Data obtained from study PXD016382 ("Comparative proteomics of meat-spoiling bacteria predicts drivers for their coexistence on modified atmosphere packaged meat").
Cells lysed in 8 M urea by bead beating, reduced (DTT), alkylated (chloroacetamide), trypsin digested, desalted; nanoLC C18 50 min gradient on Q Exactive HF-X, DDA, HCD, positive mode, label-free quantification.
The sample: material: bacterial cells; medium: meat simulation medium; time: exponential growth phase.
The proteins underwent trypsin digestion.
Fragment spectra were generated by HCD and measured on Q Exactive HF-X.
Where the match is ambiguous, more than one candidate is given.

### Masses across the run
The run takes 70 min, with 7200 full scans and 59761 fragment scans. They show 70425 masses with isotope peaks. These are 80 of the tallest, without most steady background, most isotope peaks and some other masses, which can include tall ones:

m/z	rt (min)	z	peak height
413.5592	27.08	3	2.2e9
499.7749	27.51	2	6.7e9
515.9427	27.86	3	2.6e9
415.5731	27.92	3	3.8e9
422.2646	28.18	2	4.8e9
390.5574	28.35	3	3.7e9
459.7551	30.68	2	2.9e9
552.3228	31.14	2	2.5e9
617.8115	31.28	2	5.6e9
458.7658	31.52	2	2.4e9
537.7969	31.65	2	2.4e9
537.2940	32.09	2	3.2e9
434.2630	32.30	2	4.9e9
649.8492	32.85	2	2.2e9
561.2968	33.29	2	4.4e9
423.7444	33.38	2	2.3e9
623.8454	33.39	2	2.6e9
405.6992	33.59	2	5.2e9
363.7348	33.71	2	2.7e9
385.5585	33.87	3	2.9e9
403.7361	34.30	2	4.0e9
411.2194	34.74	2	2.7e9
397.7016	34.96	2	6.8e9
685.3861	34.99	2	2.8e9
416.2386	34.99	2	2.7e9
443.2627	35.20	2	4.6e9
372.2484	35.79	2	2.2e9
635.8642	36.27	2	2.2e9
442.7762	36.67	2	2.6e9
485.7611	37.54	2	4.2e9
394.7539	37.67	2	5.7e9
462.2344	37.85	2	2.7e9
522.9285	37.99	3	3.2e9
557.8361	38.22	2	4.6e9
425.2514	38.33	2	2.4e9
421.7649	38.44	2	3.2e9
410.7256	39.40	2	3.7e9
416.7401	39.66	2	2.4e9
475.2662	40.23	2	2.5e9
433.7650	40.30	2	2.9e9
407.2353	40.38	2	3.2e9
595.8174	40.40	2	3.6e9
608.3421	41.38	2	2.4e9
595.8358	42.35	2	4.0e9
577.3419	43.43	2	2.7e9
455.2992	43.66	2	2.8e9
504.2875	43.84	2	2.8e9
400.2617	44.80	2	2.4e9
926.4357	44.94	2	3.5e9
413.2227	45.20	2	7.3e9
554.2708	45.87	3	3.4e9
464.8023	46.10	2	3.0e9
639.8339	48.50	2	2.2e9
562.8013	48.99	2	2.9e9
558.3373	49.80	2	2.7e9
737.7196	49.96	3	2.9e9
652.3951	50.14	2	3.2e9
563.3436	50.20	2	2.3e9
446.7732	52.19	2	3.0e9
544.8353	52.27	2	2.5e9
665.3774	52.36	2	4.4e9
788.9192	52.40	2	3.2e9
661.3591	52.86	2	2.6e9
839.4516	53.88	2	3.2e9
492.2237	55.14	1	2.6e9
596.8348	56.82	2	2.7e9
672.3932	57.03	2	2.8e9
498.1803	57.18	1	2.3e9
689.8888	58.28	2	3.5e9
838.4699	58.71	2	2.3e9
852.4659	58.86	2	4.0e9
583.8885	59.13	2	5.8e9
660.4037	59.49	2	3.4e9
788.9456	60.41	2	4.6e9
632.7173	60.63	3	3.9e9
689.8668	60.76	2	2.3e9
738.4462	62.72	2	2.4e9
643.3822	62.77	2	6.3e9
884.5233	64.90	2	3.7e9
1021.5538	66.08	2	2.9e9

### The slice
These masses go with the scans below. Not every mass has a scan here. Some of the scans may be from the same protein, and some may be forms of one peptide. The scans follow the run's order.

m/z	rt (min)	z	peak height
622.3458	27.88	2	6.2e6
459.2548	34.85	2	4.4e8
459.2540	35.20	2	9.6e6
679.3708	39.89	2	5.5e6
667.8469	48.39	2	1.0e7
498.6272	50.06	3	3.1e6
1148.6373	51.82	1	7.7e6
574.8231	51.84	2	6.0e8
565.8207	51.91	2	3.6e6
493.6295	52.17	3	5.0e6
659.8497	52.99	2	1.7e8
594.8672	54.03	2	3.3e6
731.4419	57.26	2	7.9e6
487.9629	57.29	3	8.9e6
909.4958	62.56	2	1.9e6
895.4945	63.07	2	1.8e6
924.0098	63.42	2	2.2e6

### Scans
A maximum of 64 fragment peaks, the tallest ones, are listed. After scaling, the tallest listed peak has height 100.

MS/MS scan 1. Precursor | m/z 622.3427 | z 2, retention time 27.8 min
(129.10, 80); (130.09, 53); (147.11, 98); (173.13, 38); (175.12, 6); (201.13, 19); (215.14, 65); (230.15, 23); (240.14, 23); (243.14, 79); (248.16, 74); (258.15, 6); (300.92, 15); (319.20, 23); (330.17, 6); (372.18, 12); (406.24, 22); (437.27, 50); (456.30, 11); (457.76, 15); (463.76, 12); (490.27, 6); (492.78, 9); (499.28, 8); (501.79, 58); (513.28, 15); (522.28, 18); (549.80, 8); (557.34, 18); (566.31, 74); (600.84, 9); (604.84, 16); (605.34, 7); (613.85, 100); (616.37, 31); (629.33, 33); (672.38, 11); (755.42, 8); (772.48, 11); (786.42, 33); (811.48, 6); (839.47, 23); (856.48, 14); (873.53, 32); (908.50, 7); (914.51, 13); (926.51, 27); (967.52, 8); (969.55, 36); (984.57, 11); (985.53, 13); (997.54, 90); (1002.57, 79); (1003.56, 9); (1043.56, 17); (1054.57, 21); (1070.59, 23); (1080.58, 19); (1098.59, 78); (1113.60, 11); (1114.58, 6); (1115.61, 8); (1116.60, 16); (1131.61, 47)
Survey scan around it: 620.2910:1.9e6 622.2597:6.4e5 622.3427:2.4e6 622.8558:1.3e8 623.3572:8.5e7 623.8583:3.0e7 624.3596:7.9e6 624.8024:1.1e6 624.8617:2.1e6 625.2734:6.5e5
Sequence: unidentified

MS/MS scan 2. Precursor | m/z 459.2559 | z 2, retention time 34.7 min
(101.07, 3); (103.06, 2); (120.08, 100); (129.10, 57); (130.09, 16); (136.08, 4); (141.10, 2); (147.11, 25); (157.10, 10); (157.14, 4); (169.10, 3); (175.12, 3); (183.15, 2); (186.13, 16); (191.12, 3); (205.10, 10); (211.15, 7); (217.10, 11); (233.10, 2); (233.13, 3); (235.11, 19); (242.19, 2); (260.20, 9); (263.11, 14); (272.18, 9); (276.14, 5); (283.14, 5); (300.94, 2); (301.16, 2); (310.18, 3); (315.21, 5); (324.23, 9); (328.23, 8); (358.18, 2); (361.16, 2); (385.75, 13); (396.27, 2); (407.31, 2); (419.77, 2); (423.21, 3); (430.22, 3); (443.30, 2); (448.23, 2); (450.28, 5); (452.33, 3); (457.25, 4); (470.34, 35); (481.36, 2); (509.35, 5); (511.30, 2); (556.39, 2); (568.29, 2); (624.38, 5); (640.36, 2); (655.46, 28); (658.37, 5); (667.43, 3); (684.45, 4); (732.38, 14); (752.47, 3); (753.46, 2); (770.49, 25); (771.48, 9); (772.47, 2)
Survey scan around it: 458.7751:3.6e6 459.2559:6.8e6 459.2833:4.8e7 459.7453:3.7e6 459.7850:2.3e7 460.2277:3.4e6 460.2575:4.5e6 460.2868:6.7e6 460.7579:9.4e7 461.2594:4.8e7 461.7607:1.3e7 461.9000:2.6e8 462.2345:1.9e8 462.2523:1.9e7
Sequence: GKFQFYK
Confidence: strong
Fragment assignments:
101.07,Q immonium
120.08,F immonium
129.10,y1-H2O
130.09,y1-NH3
136.08,Y immonium
147.11,y1
169.10,b2-NH3
186.13,b2
310.18,y2
358.18,y5-NH3 2+
423.21,int FQF
457.25,y3
732.38,y5

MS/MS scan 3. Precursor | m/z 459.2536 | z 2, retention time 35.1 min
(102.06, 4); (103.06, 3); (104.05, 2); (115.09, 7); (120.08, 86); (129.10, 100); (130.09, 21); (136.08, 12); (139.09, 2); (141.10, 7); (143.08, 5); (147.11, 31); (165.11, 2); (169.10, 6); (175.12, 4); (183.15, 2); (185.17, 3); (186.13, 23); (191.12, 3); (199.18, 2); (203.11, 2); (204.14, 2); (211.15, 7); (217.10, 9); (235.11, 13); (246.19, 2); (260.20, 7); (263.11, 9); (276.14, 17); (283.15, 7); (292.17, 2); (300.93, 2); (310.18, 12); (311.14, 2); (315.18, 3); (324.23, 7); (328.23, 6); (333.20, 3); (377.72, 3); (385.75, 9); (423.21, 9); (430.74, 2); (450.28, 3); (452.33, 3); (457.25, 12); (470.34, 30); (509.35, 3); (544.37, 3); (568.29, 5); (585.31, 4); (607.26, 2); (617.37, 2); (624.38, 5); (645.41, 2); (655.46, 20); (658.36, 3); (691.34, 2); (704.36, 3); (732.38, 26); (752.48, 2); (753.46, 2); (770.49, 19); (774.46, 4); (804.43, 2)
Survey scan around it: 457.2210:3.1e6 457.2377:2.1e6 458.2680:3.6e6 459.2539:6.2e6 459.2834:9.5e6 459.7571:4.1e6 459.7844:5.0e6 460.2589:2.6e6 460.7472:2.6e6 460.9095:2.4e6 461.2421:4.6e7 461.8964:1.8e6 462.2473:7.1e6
Same precursor as scan 2 and at about the same time. Recurring here: that scan's b2, y1, y2, y3 and y5.
Sequence: GKFQFYK
Confidence: very strong
Fragment assignments:
120.08,F immonium
129.10,y1-H2O
130.09,y1-NH3
136.08,Y immonium
147.11,y1
169.10,b2-NH3
186.13,b2
292.17,y2-H2O
310.18,y2
315.18,b3-H2O
333.20,b3
423.21,int FQF
430.74,y6 2+
457.25,y3
568.29,y4-NH3
585.31,y4
732.38,y5

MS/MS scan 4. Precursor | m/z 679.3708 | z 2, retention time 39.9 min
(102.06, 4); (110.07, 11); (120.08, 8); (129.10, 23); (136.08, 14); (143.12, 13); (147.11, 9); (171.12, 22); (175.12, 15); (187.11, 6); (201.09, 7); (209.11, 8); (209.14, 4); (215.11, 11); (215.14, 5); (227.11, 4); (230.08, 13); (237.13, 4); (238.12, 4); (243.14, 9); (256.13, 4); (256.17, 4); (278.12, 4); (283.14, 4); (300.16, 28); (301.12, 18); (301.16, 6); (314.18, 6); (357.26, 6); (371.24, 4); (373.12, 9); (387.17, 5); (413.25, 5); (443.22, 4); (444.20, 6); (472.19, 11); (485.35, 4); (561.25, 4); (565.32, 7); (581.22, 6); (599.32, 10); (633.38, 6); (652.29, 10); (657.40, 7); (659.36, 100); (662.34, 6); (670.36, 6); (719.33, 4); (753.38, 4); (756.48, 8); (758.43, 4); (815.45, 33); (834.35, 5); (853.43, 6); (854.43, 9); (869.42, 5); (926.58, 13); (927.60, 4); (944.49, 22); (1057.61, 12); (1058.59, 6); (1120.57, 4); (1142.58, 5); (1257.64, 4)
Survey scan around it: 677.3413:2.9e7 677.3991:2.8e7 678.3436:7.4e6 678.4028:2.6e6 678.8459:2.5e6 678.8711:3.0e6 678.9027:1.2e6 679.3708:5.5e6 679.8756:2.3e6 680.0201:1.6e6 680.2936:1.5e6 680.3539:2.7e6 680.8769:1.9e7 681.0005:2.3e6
Sequence: NDAMGLVGDKPLK
Confidence: strong
Fragment assignments:
129.10,y1-H2O
147.11,y1
230.08,b2
301.12,b3
357.26,y3
485.35,y4
657.40,y6
670.36,prec-H2O 2+
756.48,y7
926.58,y9

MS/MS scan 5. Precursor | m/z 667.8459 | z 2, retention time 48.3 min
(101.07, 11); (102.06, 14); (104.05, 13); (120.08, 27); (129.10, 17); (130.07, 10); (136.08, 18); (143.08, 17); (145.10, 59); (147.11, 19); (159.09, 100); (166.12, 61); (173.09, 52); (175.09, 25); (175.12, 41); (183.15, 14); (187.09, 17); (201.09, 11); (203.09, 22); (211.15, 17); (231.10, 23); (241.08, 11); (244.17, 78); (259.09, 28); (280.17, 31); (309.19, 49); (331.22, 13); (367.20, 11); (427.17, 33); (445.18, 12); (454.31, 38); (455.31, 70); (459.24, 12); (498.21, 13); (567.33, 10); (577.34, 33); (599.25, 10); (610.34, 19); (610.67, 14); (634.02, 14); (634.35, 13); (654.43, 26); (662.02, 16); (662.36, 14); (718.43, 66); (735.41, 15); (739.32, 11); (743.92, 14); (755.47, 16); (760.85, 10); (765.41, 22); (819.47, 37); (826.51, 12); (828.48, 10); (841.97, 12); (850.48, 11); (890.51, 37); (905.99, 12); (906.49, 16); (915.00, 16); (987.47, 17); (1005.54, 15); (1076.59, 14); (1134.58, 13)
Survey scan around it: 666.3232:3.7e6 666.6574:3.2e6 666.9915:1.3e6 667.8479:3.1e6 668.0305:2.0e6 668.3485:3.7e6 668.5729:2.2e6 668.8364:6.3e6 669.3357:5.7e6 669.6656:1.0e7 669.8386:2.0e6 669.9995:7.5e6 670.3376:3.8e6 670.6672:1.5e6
Sequence: EEWATPTM[Oxidation]IIK
Confidence: very strong
Fragment assignments:
102.06,a1
104.05,M immonium
129.10,y1-H2O
147.11,y1
159.09,W immonium
231.10,a2
241.08,b2-H2O
259.09,b2
427.17,b3-H2O
445.18,b3
459.24,int PTM[Oxidation]I
498.21,b4-H2O
599.25,b5-H2O
654.43,y6-CH4SO
718.43,y6
755.47,y7-CH4SO
819.47,y7
826.51,y8-CH4SO
890.51,y8
1076.59,y9

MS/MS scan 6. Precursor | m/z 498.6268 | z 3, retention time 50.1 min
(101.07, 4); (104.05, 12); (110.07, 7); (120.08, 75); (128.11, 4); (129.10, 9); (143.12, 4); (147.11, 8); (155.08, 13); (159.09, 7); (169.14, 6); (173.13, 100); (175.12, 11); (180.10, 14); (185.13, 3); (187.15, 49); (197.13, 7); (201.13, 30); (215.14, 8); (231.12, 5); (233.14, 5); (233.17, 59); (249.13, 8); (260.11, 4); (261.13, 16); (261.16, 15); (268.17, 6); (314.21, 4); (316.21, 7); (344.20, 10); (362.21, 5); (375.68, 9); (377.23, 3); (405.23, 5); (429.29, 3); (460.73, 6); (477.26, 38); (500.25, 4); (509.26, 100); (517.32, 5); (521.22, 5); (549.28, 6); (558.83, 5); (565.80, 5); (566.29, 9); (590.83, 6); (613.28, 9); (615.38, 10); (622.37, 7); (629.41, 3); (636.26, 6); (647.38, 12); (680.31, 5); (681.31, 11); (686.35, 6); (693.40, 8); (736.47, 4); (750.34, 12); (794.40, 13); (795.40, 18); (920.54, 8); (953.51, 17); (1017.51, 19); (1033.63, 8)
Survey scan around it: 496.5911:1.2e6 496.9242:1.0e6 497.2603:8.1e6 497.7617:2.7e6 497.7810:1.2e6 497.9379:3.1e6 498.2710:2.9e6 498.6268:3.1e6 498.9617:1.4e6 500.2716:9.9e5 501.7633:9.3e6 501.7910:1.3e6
Sequence: SILM[Oxidation]LGGIGTM[Oxidation]LKK
Confidence: strong
Fragment assignments:
104.05,M immonium
129.10,y1-H2O
147.11,y1
173.13,a2
201.13,b2
268.17,y4 2+
314.21,b3
517.32,y10 2+
558.83,y11-CH4SO 2+
590.83,y11 2+
615.38,y12-CH4SO 2+
629.41,y6-CH4SO
647.38,y12 2+
693.40,y6
920.54,y9
1033.63,y10
Probable co-eluting peptide: LFTIPGLHQM[Oxidation]YR, 3+, precursor 497.94. Ions: y1 175.12, b2 261.16, b3 362.21, y4 613.28, y5 750.34, y8 1017.51

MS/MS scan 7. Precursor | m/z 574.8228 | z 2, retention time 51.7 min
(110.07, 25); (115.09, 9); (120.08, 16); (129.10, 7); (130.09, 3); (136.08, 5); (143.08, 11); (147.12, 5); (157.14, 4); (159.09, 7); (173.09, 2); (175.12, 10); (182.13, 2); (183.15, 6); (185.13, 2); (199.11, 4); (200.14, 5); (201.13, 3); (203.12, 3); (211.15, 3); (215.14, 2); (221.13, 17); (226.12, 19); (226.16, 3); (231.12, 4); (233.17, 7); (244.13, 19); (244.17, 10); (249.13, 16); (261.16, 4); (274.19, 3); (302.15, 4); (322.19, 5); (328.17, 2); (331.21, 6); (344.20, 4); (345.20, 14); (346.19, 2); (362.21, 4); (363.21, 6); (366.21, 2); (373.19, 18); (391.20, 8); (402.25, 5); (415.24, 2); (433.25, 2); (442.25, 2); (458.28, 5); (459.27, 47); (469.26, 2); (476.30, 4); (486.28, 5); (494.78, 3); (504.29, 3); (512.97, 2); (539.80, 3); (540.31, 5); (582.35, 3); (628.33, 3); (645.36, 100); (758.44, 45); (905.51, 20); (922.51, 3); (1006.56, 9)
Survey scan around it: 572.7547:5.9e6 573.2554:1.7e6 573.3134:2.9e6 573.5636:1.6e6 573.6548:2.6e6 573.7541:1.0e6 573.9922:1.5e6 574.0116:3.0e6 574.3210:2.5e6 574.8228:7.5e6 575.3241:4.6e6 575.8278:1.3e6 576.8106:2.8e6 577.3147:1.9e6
Sequence: AATFIWGAGVR
Confidence: very strong
Fragment assignments:
115.09,a2
120.08,F immonium
143.08,b2
159.09,W immonium
173.09,int AT
175.12,y1
221.13,int TF-CO
226.12,b3-H2O
231.12,int TF-H2O
233.17,int FI-CO
244.13,b3
249.13,int TF
261.16,int FI
274.19,y2
331.21,y3
344.20,int TFI-H2O
362.21,int TFI
363.21,a4
373.19,b4-H2O
391.20,b4
402.25,y4
433.25,int ATFI
442.25,y5-NH3
459.27,y5
476.30,a5
486.28,b5-H2O
494.78,y9-H2O 2+
504.29,b5
628.33,y6-NH3
645.36,y6
758.44,y7
905.51,y8
1006.56,y9

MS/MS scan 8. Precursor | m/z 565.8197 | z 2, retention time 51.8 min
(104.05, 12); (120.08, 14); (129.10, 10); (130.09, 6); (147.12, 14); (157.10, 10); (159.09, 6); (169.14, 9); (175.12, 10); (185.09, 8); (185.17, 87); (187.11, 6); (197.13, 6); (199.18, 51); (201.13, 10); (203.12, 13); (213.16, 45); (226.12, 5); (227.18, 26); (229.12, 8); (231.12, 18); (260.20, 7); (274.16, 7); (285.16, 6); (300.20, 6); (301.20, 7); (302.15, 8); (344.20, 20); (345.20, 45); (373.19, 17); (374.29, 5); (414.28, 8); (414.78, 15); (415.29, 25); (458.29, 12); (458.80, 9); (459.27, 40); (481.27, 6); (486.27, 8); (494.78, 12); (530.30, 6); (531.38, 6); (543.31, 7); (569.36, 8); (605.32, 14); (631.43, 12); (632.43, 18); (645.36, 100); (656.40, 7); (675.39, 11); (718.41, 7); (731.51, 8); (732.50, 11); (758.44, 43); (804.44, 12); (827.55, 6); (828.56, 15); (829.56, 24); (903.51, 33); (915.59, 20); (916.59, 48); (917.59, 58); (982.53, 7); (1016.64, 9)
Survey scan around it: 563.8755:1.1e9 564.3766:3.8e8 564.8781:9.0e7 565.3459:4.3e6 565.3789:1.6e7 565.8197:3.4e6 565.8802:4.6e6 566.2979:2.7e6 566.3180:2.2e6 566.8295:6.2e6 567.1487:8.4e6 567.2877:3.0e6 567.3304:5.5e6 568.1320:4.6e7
Compared with scan 7, this peptide measures about 18.01 Da lighter. Shared peaks include that scan's y1, y5, y6 and y7. Shifted by that mass: scan 7's b3 to 226.12, b4 to 373.19, b5 to 486.27.
Sequence: AAT[Dehydrated]FIWGAGVR
Confidence: strong
Fragment assignments:
120.08,F immonium
159.09,W immonium
175.12,y1
226.12,b3
285.16,int GAGV
302.15,int AT[Dehydrated]F
344.20,int T[Dehydrated]FI
345.20,a4
373.19,b4
458.29,a5
459.27,y5
486.27,b5
494.78,y9 2+
530.30,y10 2+
645.36,y6
758.44,y7

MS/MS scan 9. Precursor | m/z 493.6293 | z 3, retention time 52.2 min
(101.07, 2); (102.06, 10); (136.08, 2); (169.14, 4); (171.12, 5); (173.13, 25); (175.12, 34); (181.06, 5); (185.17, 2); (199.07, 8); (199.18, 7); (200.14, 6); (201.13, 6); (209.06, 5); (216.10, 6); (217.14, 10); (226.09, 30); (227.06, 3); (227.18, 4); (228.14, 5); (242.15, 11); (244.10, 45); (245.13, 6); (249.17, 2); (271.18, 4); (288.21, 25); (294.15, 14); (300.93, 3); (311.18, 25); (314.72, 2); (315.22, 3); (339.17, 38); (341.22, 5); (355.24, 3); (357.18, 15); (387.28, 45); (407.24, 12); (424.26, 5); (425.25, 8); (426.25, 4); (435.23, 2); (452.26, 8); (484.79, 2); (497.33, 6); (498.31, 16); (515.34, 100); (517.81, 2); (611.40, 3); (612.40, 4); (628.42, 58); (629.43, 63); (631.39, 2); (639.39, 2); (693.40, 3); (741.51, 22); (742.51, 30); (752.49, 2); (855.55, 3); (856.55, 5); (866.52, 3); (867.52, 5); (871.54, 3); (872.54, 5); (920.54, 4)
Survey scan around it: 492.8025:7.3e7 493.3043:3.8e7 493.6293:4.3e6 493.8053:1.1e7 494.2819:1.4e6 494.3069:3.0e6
Sequence: unidentified

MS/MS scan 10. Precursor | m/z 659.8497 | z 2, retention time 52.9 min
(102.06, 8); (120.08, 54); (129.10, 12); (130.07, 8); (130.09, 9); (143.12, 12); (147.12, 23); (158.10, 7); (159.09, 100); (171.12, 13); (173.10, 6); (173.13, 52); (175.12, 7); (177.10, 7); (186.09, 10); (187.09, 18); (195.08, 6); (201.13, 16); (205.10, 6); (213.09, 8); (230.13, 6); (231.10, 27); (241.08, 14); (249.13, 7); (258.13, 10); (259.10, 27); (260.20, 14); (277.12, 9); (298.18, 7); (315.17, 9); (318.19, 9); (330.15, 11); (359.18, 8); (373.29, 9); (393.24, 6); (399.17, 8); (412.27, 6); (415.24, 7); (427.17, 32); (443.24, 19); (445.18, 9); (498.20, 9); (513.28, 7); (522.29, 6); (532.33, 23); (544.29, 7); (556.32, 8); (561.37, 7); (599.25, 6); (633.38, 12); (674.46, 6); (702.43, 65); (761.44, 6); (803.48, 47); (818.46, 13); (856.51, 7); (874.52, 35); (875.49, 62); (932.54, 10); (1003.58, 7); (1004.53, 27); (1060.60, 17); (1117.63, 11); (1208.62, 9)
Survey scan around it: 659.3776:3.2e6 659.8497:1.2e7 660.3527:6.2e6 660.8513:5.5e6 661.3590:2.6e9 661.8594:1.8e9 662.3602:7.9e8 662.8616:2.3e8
Relative to scan 5, the neutral mass is about 15.99 Da lighter. Shared peaks include that scan's b2, b3 and y1. Moved by the same mass: scan 5's y6 to 702.43, y7 to 803.48, y8 to 874.52, y9 to 1060.60.
Sequence: EEWATPTMIIK
Confidence: very strong
Fragment assignments:
102.06,a1
129.10,y1-H2O
130.09,y1-NH3
147.12,y1
159.09,W immonium
173.10,int AT
230.13,int WA-CO
231.10,a2
241.08,b2-H2O
258.13,int WA
259.10,b2
260.20,y2
330.15,int PTM
359.18,int WAT
373.29,y3
393.24,y7-H2O 2+
427.17,b3-H2O
443.24,int PTMI
445.18,b3
498.20,b4-H2O
522.29,y9-NH3 2+
556.32,int PTMII
599.25,b5-H2O
702.43,y6
803.48,y7
856.51,y8-H2O
874.52,y8
1060.60,y9
Probable co-eluting peptide: SINAEEISTIIK, 2+, precursor 659.38. Ions: b2 201.13, b3 315.17, y5 561.37, y6 674.46, y8 932.54, y9 1003.58, y10 1117.63

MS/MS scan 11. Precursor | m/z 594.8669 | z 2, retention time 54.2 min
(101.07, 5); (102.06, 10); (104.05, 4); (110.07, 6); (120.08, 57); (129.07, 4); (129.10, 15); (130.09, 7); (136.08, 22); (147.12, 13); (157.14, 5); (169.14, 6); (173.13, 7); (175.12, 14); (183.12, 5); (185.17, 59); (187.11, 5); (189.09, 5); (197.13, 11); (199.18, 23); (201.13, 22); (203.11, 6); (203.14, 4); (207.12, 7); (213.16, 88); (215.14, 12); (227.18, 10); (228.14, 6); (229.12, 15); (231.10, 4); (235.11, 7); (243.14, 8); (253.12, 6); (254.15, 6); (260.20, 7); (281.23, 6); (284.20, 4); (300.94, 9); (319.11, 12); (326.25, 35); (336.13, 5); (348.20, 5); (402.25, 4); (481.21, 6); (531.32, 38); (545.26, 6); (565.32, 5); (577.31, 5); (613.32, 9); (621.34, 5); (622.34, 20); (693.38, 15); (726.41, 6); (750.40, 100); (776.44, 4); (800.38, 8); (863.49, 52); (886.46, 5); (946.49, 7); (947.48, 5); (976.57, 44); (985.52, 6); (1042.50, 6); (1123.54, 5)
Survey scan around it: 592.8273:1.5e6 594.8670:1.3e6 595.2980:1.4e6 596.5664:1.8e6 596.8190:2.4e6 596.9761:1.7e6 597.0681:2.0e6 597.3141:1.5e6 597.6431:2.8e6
Sequence: IVILGAGYGGLR
Confidence: very strong
Fragment assignments:
101.07,int GA-CO
129.07,int GA
136.08,Y immonium
175.12,y1
185.17,a2
199.18,int IL-CO
213.16,b2
227.18,int IL
228.14,int GGL
284.20,int ILG
326.25,b3
402.25,y4
565.32,y5
622.34,y6
693.38,y7
750.40,y8
863.49,y9
976.57,y10

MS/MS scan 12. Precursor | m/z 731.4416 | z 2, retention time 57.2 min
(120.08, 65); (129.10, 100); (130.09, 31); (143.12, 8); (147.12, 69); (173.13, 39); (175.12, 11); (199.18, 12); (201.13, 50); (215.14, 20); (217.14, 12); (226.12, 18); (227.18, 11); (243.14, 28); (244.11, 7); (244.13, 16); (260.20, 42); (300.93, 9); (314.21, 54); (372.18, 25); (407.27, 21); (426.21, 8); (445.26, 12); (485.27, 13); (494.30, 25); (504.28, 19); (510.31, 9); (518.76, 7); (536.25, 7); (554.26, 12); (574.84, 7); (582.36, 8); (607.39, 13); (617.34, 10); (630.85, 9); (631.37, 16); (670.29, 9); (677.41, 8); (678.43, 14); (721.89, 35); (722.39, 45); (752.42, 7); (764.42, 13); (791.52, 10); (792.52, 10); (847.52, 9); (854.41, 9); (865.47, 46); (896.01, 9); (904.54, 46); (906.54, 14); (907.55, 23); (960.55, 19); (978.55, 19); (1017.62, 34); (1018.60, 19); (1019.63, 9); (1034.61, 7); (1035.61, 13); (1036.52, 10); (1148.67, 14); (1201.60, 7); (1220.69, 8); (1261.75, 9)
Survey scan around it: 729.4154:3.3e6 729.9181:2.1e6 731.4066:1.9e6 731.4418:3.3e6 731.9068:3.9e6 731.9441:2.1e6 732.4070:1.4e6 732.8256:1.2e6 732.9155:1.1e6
Relative to scan 6, this peptide measures about 31.99 Da lighter. Shared peaks include that scan's b2, b3 and y1. Shifted by that mass, divided by the ion's charge: scan 6's y11 2+ to 574.84, y12 2+ to 631.37.
Sequence: SILMLGGIGTMLKK
Confidence: very strong
Fragment assignments:
129.10,y1-H2O
130.09,y1-NH3
147.12,y1
173.13,a2
201.13,b2
314.21,b3
445.26,b4
574.84,y11 2+
631.37,y12 2+
677.41,y6
847.52,y8
904.54,y9
1017.62,y10
1148.67,y11
1261.75,y12

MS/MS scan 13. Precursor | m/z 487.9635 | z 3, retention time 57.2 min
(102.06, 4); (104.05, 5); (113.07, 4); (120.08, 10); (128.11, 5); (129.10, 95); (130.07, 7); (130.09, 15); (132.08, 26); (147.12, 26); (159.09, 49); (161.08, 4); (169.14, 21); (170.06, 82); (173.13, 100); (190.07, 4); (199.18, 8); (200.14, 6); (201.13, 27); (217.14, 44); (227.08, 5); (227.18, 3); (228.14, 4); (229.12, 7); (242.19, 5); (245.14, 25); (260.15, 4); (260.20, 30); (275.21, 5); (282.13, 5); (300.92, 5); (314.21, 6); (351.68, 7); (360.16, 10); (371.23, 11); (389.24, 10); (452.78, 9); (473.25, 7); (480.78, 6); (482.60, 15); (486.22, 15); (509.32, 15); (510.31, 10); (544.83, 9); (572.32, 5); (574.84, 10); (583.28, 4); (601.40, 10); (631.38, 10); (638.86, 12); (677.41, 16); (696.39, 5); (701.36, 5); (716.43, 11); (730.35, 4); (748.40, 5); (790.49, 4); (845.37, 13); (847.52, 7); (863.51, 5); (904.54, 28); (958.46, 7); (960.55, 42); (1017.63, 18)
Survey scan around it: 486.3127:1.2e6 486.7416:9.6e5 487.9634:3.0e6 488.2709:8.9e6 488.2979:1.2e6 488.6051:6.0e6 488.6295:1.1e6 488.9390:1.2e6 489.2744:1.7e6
Same neutral mass as scan 12, at another charge and at about the same time. The peaks in common include scan 12's b3, y1, y6, y8, y9, y10, y11 2+ and y12 2+.
Sequence: SILMLGGIGTMLKK
Confidence: very strong
Fragment assignments:
104.05,M immonium
129.10,y1-H2O
130.09,y1-NH3
147.12,y1
173.13,a2
201.13,b2
228.14,int LGG
275.21,y2
314.21,b3
452.78,y9 2+
509.32,y10 2+
574.84,y11 2+
631.38,y12 2+
677.41,y6
790.49,y7
847.52,y8
904.54,y9
1017.63,y10

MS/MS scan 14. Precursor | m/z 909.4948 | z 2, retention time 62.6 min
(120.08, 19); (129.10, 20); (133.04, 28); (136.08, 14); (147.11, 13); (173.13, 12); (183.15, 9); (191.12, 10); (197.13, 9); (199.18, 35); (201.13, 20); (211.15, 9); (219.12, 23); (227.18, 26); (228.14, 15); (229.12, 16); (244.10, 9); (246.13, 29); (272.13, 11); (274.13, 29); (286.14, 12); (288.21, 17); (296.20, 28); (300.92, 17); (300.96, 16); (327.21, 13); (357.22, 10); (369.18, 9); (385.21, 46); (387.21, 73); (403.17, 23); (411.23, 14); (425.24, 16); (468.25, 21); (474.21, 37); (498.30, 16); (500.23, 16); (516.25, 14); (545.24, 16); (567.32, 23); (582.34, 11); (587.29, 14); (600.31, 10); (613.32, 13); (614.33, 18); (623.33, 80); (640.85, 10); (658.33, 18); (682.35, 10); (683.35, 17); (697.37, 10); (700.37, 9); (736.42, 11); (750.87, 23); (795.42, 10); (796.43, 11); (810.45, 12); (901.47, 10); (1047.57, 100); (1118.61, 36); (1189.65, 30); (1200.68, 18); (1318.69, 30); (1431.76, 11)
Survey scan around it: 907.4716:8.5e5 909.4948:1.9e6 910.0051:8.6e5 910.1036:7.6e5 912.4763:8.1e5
Sequence: IIC[Carbamidomethyl]IEAAPS[Formyl]VLPMFTK
Confidence: strong
Fragment assignments:
120.08,F immonium
129.10,y1-H2O
133.04,C(cam) immonium
147.11,y1
199.18,a2
227.18,b2
272.13,int EAA
369.18,int EAAP
385.21,int IEAA
387.21,b3
403.17,int C[Carbamidomethyl]IE
474.21,int C[Carbamidomethyl]IEA
516.25,int IC[Carbamidomethyl]IE
623.33,y5
736.42,y6
1047.57,y9
1118.61,y10
1189.65,y11
1318.69,y12
1431.76,y13

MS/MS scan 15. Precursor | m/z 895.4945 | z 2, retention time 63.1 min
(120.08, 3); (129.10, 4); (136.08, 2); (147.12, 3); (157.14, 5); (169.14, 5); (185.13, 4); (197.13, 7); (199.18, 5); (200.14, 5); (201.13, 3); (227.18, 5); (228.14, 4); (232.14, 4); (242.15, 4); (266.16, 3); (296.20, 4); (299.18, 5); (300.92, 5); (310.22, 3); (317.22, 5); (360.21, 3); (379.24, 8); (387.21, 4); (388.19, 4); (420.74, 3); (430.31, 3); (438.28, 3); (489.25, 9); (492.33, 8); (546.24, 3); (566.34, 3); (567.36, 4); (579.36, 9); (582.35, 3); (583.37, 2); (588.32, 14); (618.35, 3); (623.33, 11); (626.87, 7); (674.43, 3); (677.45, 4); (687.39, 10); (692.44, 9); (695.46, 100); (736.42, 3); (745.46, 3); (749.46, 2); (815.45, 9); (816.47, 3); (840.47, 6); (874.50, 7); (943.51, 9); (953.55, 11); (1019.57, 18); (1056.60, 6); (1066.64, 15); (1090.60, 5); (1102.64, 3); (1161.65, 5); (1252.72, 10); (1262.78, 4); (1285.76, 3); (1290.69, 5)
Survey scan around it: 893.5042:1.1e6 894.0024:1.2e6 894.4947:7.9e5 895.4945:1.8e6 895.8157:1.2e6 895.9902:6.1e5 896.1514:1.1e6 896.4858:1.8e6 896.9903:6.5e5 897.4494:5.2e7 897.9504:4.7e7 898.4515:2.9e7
Relative to scan 14, the neutral mass is about 28.00 Da lighter. The peaks in common include that scan's b2, b3, y1, y5 and y6. Moved by the same mass: scan 14's y9 to 1019.57, y10 to 1090.60, y11 to 1161.65, y12 to 1290.69.
Sequence: IIC[Carbamidomethyl]IEAAPSVLPMFTK
Confidence: very strong
Fragment assignments:
120.08,F immonium
129.10,y1-H2O
147.12,y1
199.18,a2
227.18,b2
387.21,b3
623.33,y5
736.42,y6
1019.57,y9
1090.60,y10
1161.65,y11
1290.69,y12

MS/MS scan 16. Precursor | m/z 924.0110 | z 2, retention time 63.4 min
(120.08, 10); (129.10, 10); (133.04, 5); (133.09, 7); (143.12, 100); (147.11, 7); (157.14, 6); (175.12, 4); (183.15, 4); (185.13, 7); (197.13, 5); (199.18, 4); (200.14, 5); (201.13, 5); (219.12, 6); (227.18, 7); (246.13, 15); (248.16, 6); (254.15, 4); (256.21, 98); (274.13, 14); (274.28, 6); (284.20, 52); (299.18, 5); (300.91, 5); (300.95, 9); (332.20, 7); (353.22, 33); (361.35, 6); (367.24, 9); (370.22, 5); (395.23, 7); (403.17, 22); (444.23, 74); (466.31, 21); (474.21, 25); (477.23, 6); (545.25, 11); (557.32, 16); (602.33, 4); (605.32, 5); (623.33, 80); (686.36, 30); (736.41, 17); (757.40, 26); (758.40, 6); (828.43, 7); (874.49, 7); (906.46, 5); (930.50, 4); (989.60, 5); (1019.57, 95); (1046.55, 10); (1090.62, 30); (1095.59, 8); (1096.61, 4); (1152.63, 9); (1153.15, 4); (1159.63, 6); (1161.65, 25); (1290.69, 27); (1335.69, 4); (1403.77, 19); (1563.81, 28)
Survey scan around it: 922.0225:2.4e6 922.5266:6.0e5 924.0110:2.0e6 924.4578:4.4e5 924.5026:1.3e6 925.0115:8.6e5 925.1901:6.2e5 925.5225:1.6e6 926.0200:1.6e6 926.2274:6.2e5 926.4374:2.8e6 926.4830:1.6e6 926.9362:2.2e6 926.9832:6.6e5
Against scan 15, this peptide measures about 57.03 Da heavier. The peaks in common include scan 15's y1, y5, y6, y9, y10, y11 and y12. Shifted by that mass: that scan's b3 to 444.23.
Sequence: [Carbamidomethyl]-IIC[Carbamidomethyl]IEAAPSVLPMFTK
Confidence: moderate
Fragment assignments:
120.08,F immonium
129.10,y1-H2O
133.04,C(cam) immonium
143.12,a1
147.11,y1
246.13,int IC[Carbamidomethyl]-CO
248.16,y2
256.21,a2
274.13,int IC[Carbamidomethyl]
284.20,b2
395.23,y3
403.17,int C[Carbamidomethyl]IE
444.23,b3
474.21,int C[Carbamidomethyl]IEA
557.32,b4
605.32,y5-H2O
623.33,y5
686.36,b5
736.41,y6
757.40,b6
1019.57,y9
1090.62,y10
1161.65,y11
1290.69,y12
1403.77,y13
1563.81,y14

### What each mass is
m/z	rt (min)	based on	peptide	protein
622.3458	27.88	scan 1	no label	-
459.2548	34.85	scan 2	GKFQFYK	Putative NAD-disulfide oxidoreductase (A0A2X0S4Y5)
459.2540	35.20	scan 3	GKFQFYK	Putative NAD-disulfide oxidoreductase (A0A2X0S4Y5)
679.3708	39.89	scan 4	NDAMGLVGDKPLK	Putative NAD-disulfide oxidoreductase (A0A2X0S4Y5)
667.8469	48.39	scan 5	EEWATPTM[Oxidation]IIK	dltC
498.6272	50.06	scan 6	SILM[Oxidation]LGGIGTM[Oxidation]LKK	Putative NAD-disulfide oxidoreductase (A0A2X0S4Y5)
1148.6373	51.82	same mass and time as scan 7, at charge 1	AATFIWGAGVR	Putative NAD-disulfide oxidoreductase (A0A2X0S4Y5)
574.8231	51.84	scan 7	AATFIWGAGVR	Putative NAD-disulfide oxidoreductase (A0A2X0S4Y5)
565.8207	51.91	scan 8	AAT[Dehydrated]FIWGAGVR	Putative NAD-disulfide oxidoreductase (A0A2X0S4Y5)
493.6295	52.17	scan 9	no label	-
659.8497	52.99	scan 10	EEWATPTMIIK	dltC
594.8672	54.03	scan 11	IVILGAGYGGLR	Putative NAD-disulfide oxidoreductase (A0A2X0S4Y5)
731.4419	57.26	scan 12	SILMLGGIGTMLKK	Putative NAD-disulfide oxidoreductase (A0A2X0S4Y5)
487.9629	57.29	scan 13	SILMLGGIGTMLKK	Putative NAD-disulfide oxidoreductase (A0A2X0S4Y5)
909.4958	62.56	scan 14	IIC[Carbamidomethyl]IEAAPS[Formyl]VLPMFTK	Putative NAD-disulfide oxidoreductase (A0A2X0S4Y5)
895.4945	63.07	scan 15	IIC[Carbamidomethyl]IEAAPSVLPMFTK	Putative NAD-disulfide oxidoreductase (A0A2X0S4Y5)
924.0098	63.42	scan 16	[Carbamidomethyl]-IIC[Carbamidomethyl]IEAAPSVLPMFTK (uncertain)	Putative NAD-disulfide oxidoreductase (A0A2X0S4Y5), if the peptide is right

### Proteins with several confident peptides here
- Scans 2, 3, 4, 6, 7, 8, 11, 12, 13, 14 and 15: 6 peptides of Putative NAD-disulfide oxidoreductase (BTBSAS_220014, A0A2X0S4Y5). These scans cover residues 6-17, 191-206, 250-260, 353-365 and 380-400 of its 400 residues. Scan 16 may belong here too.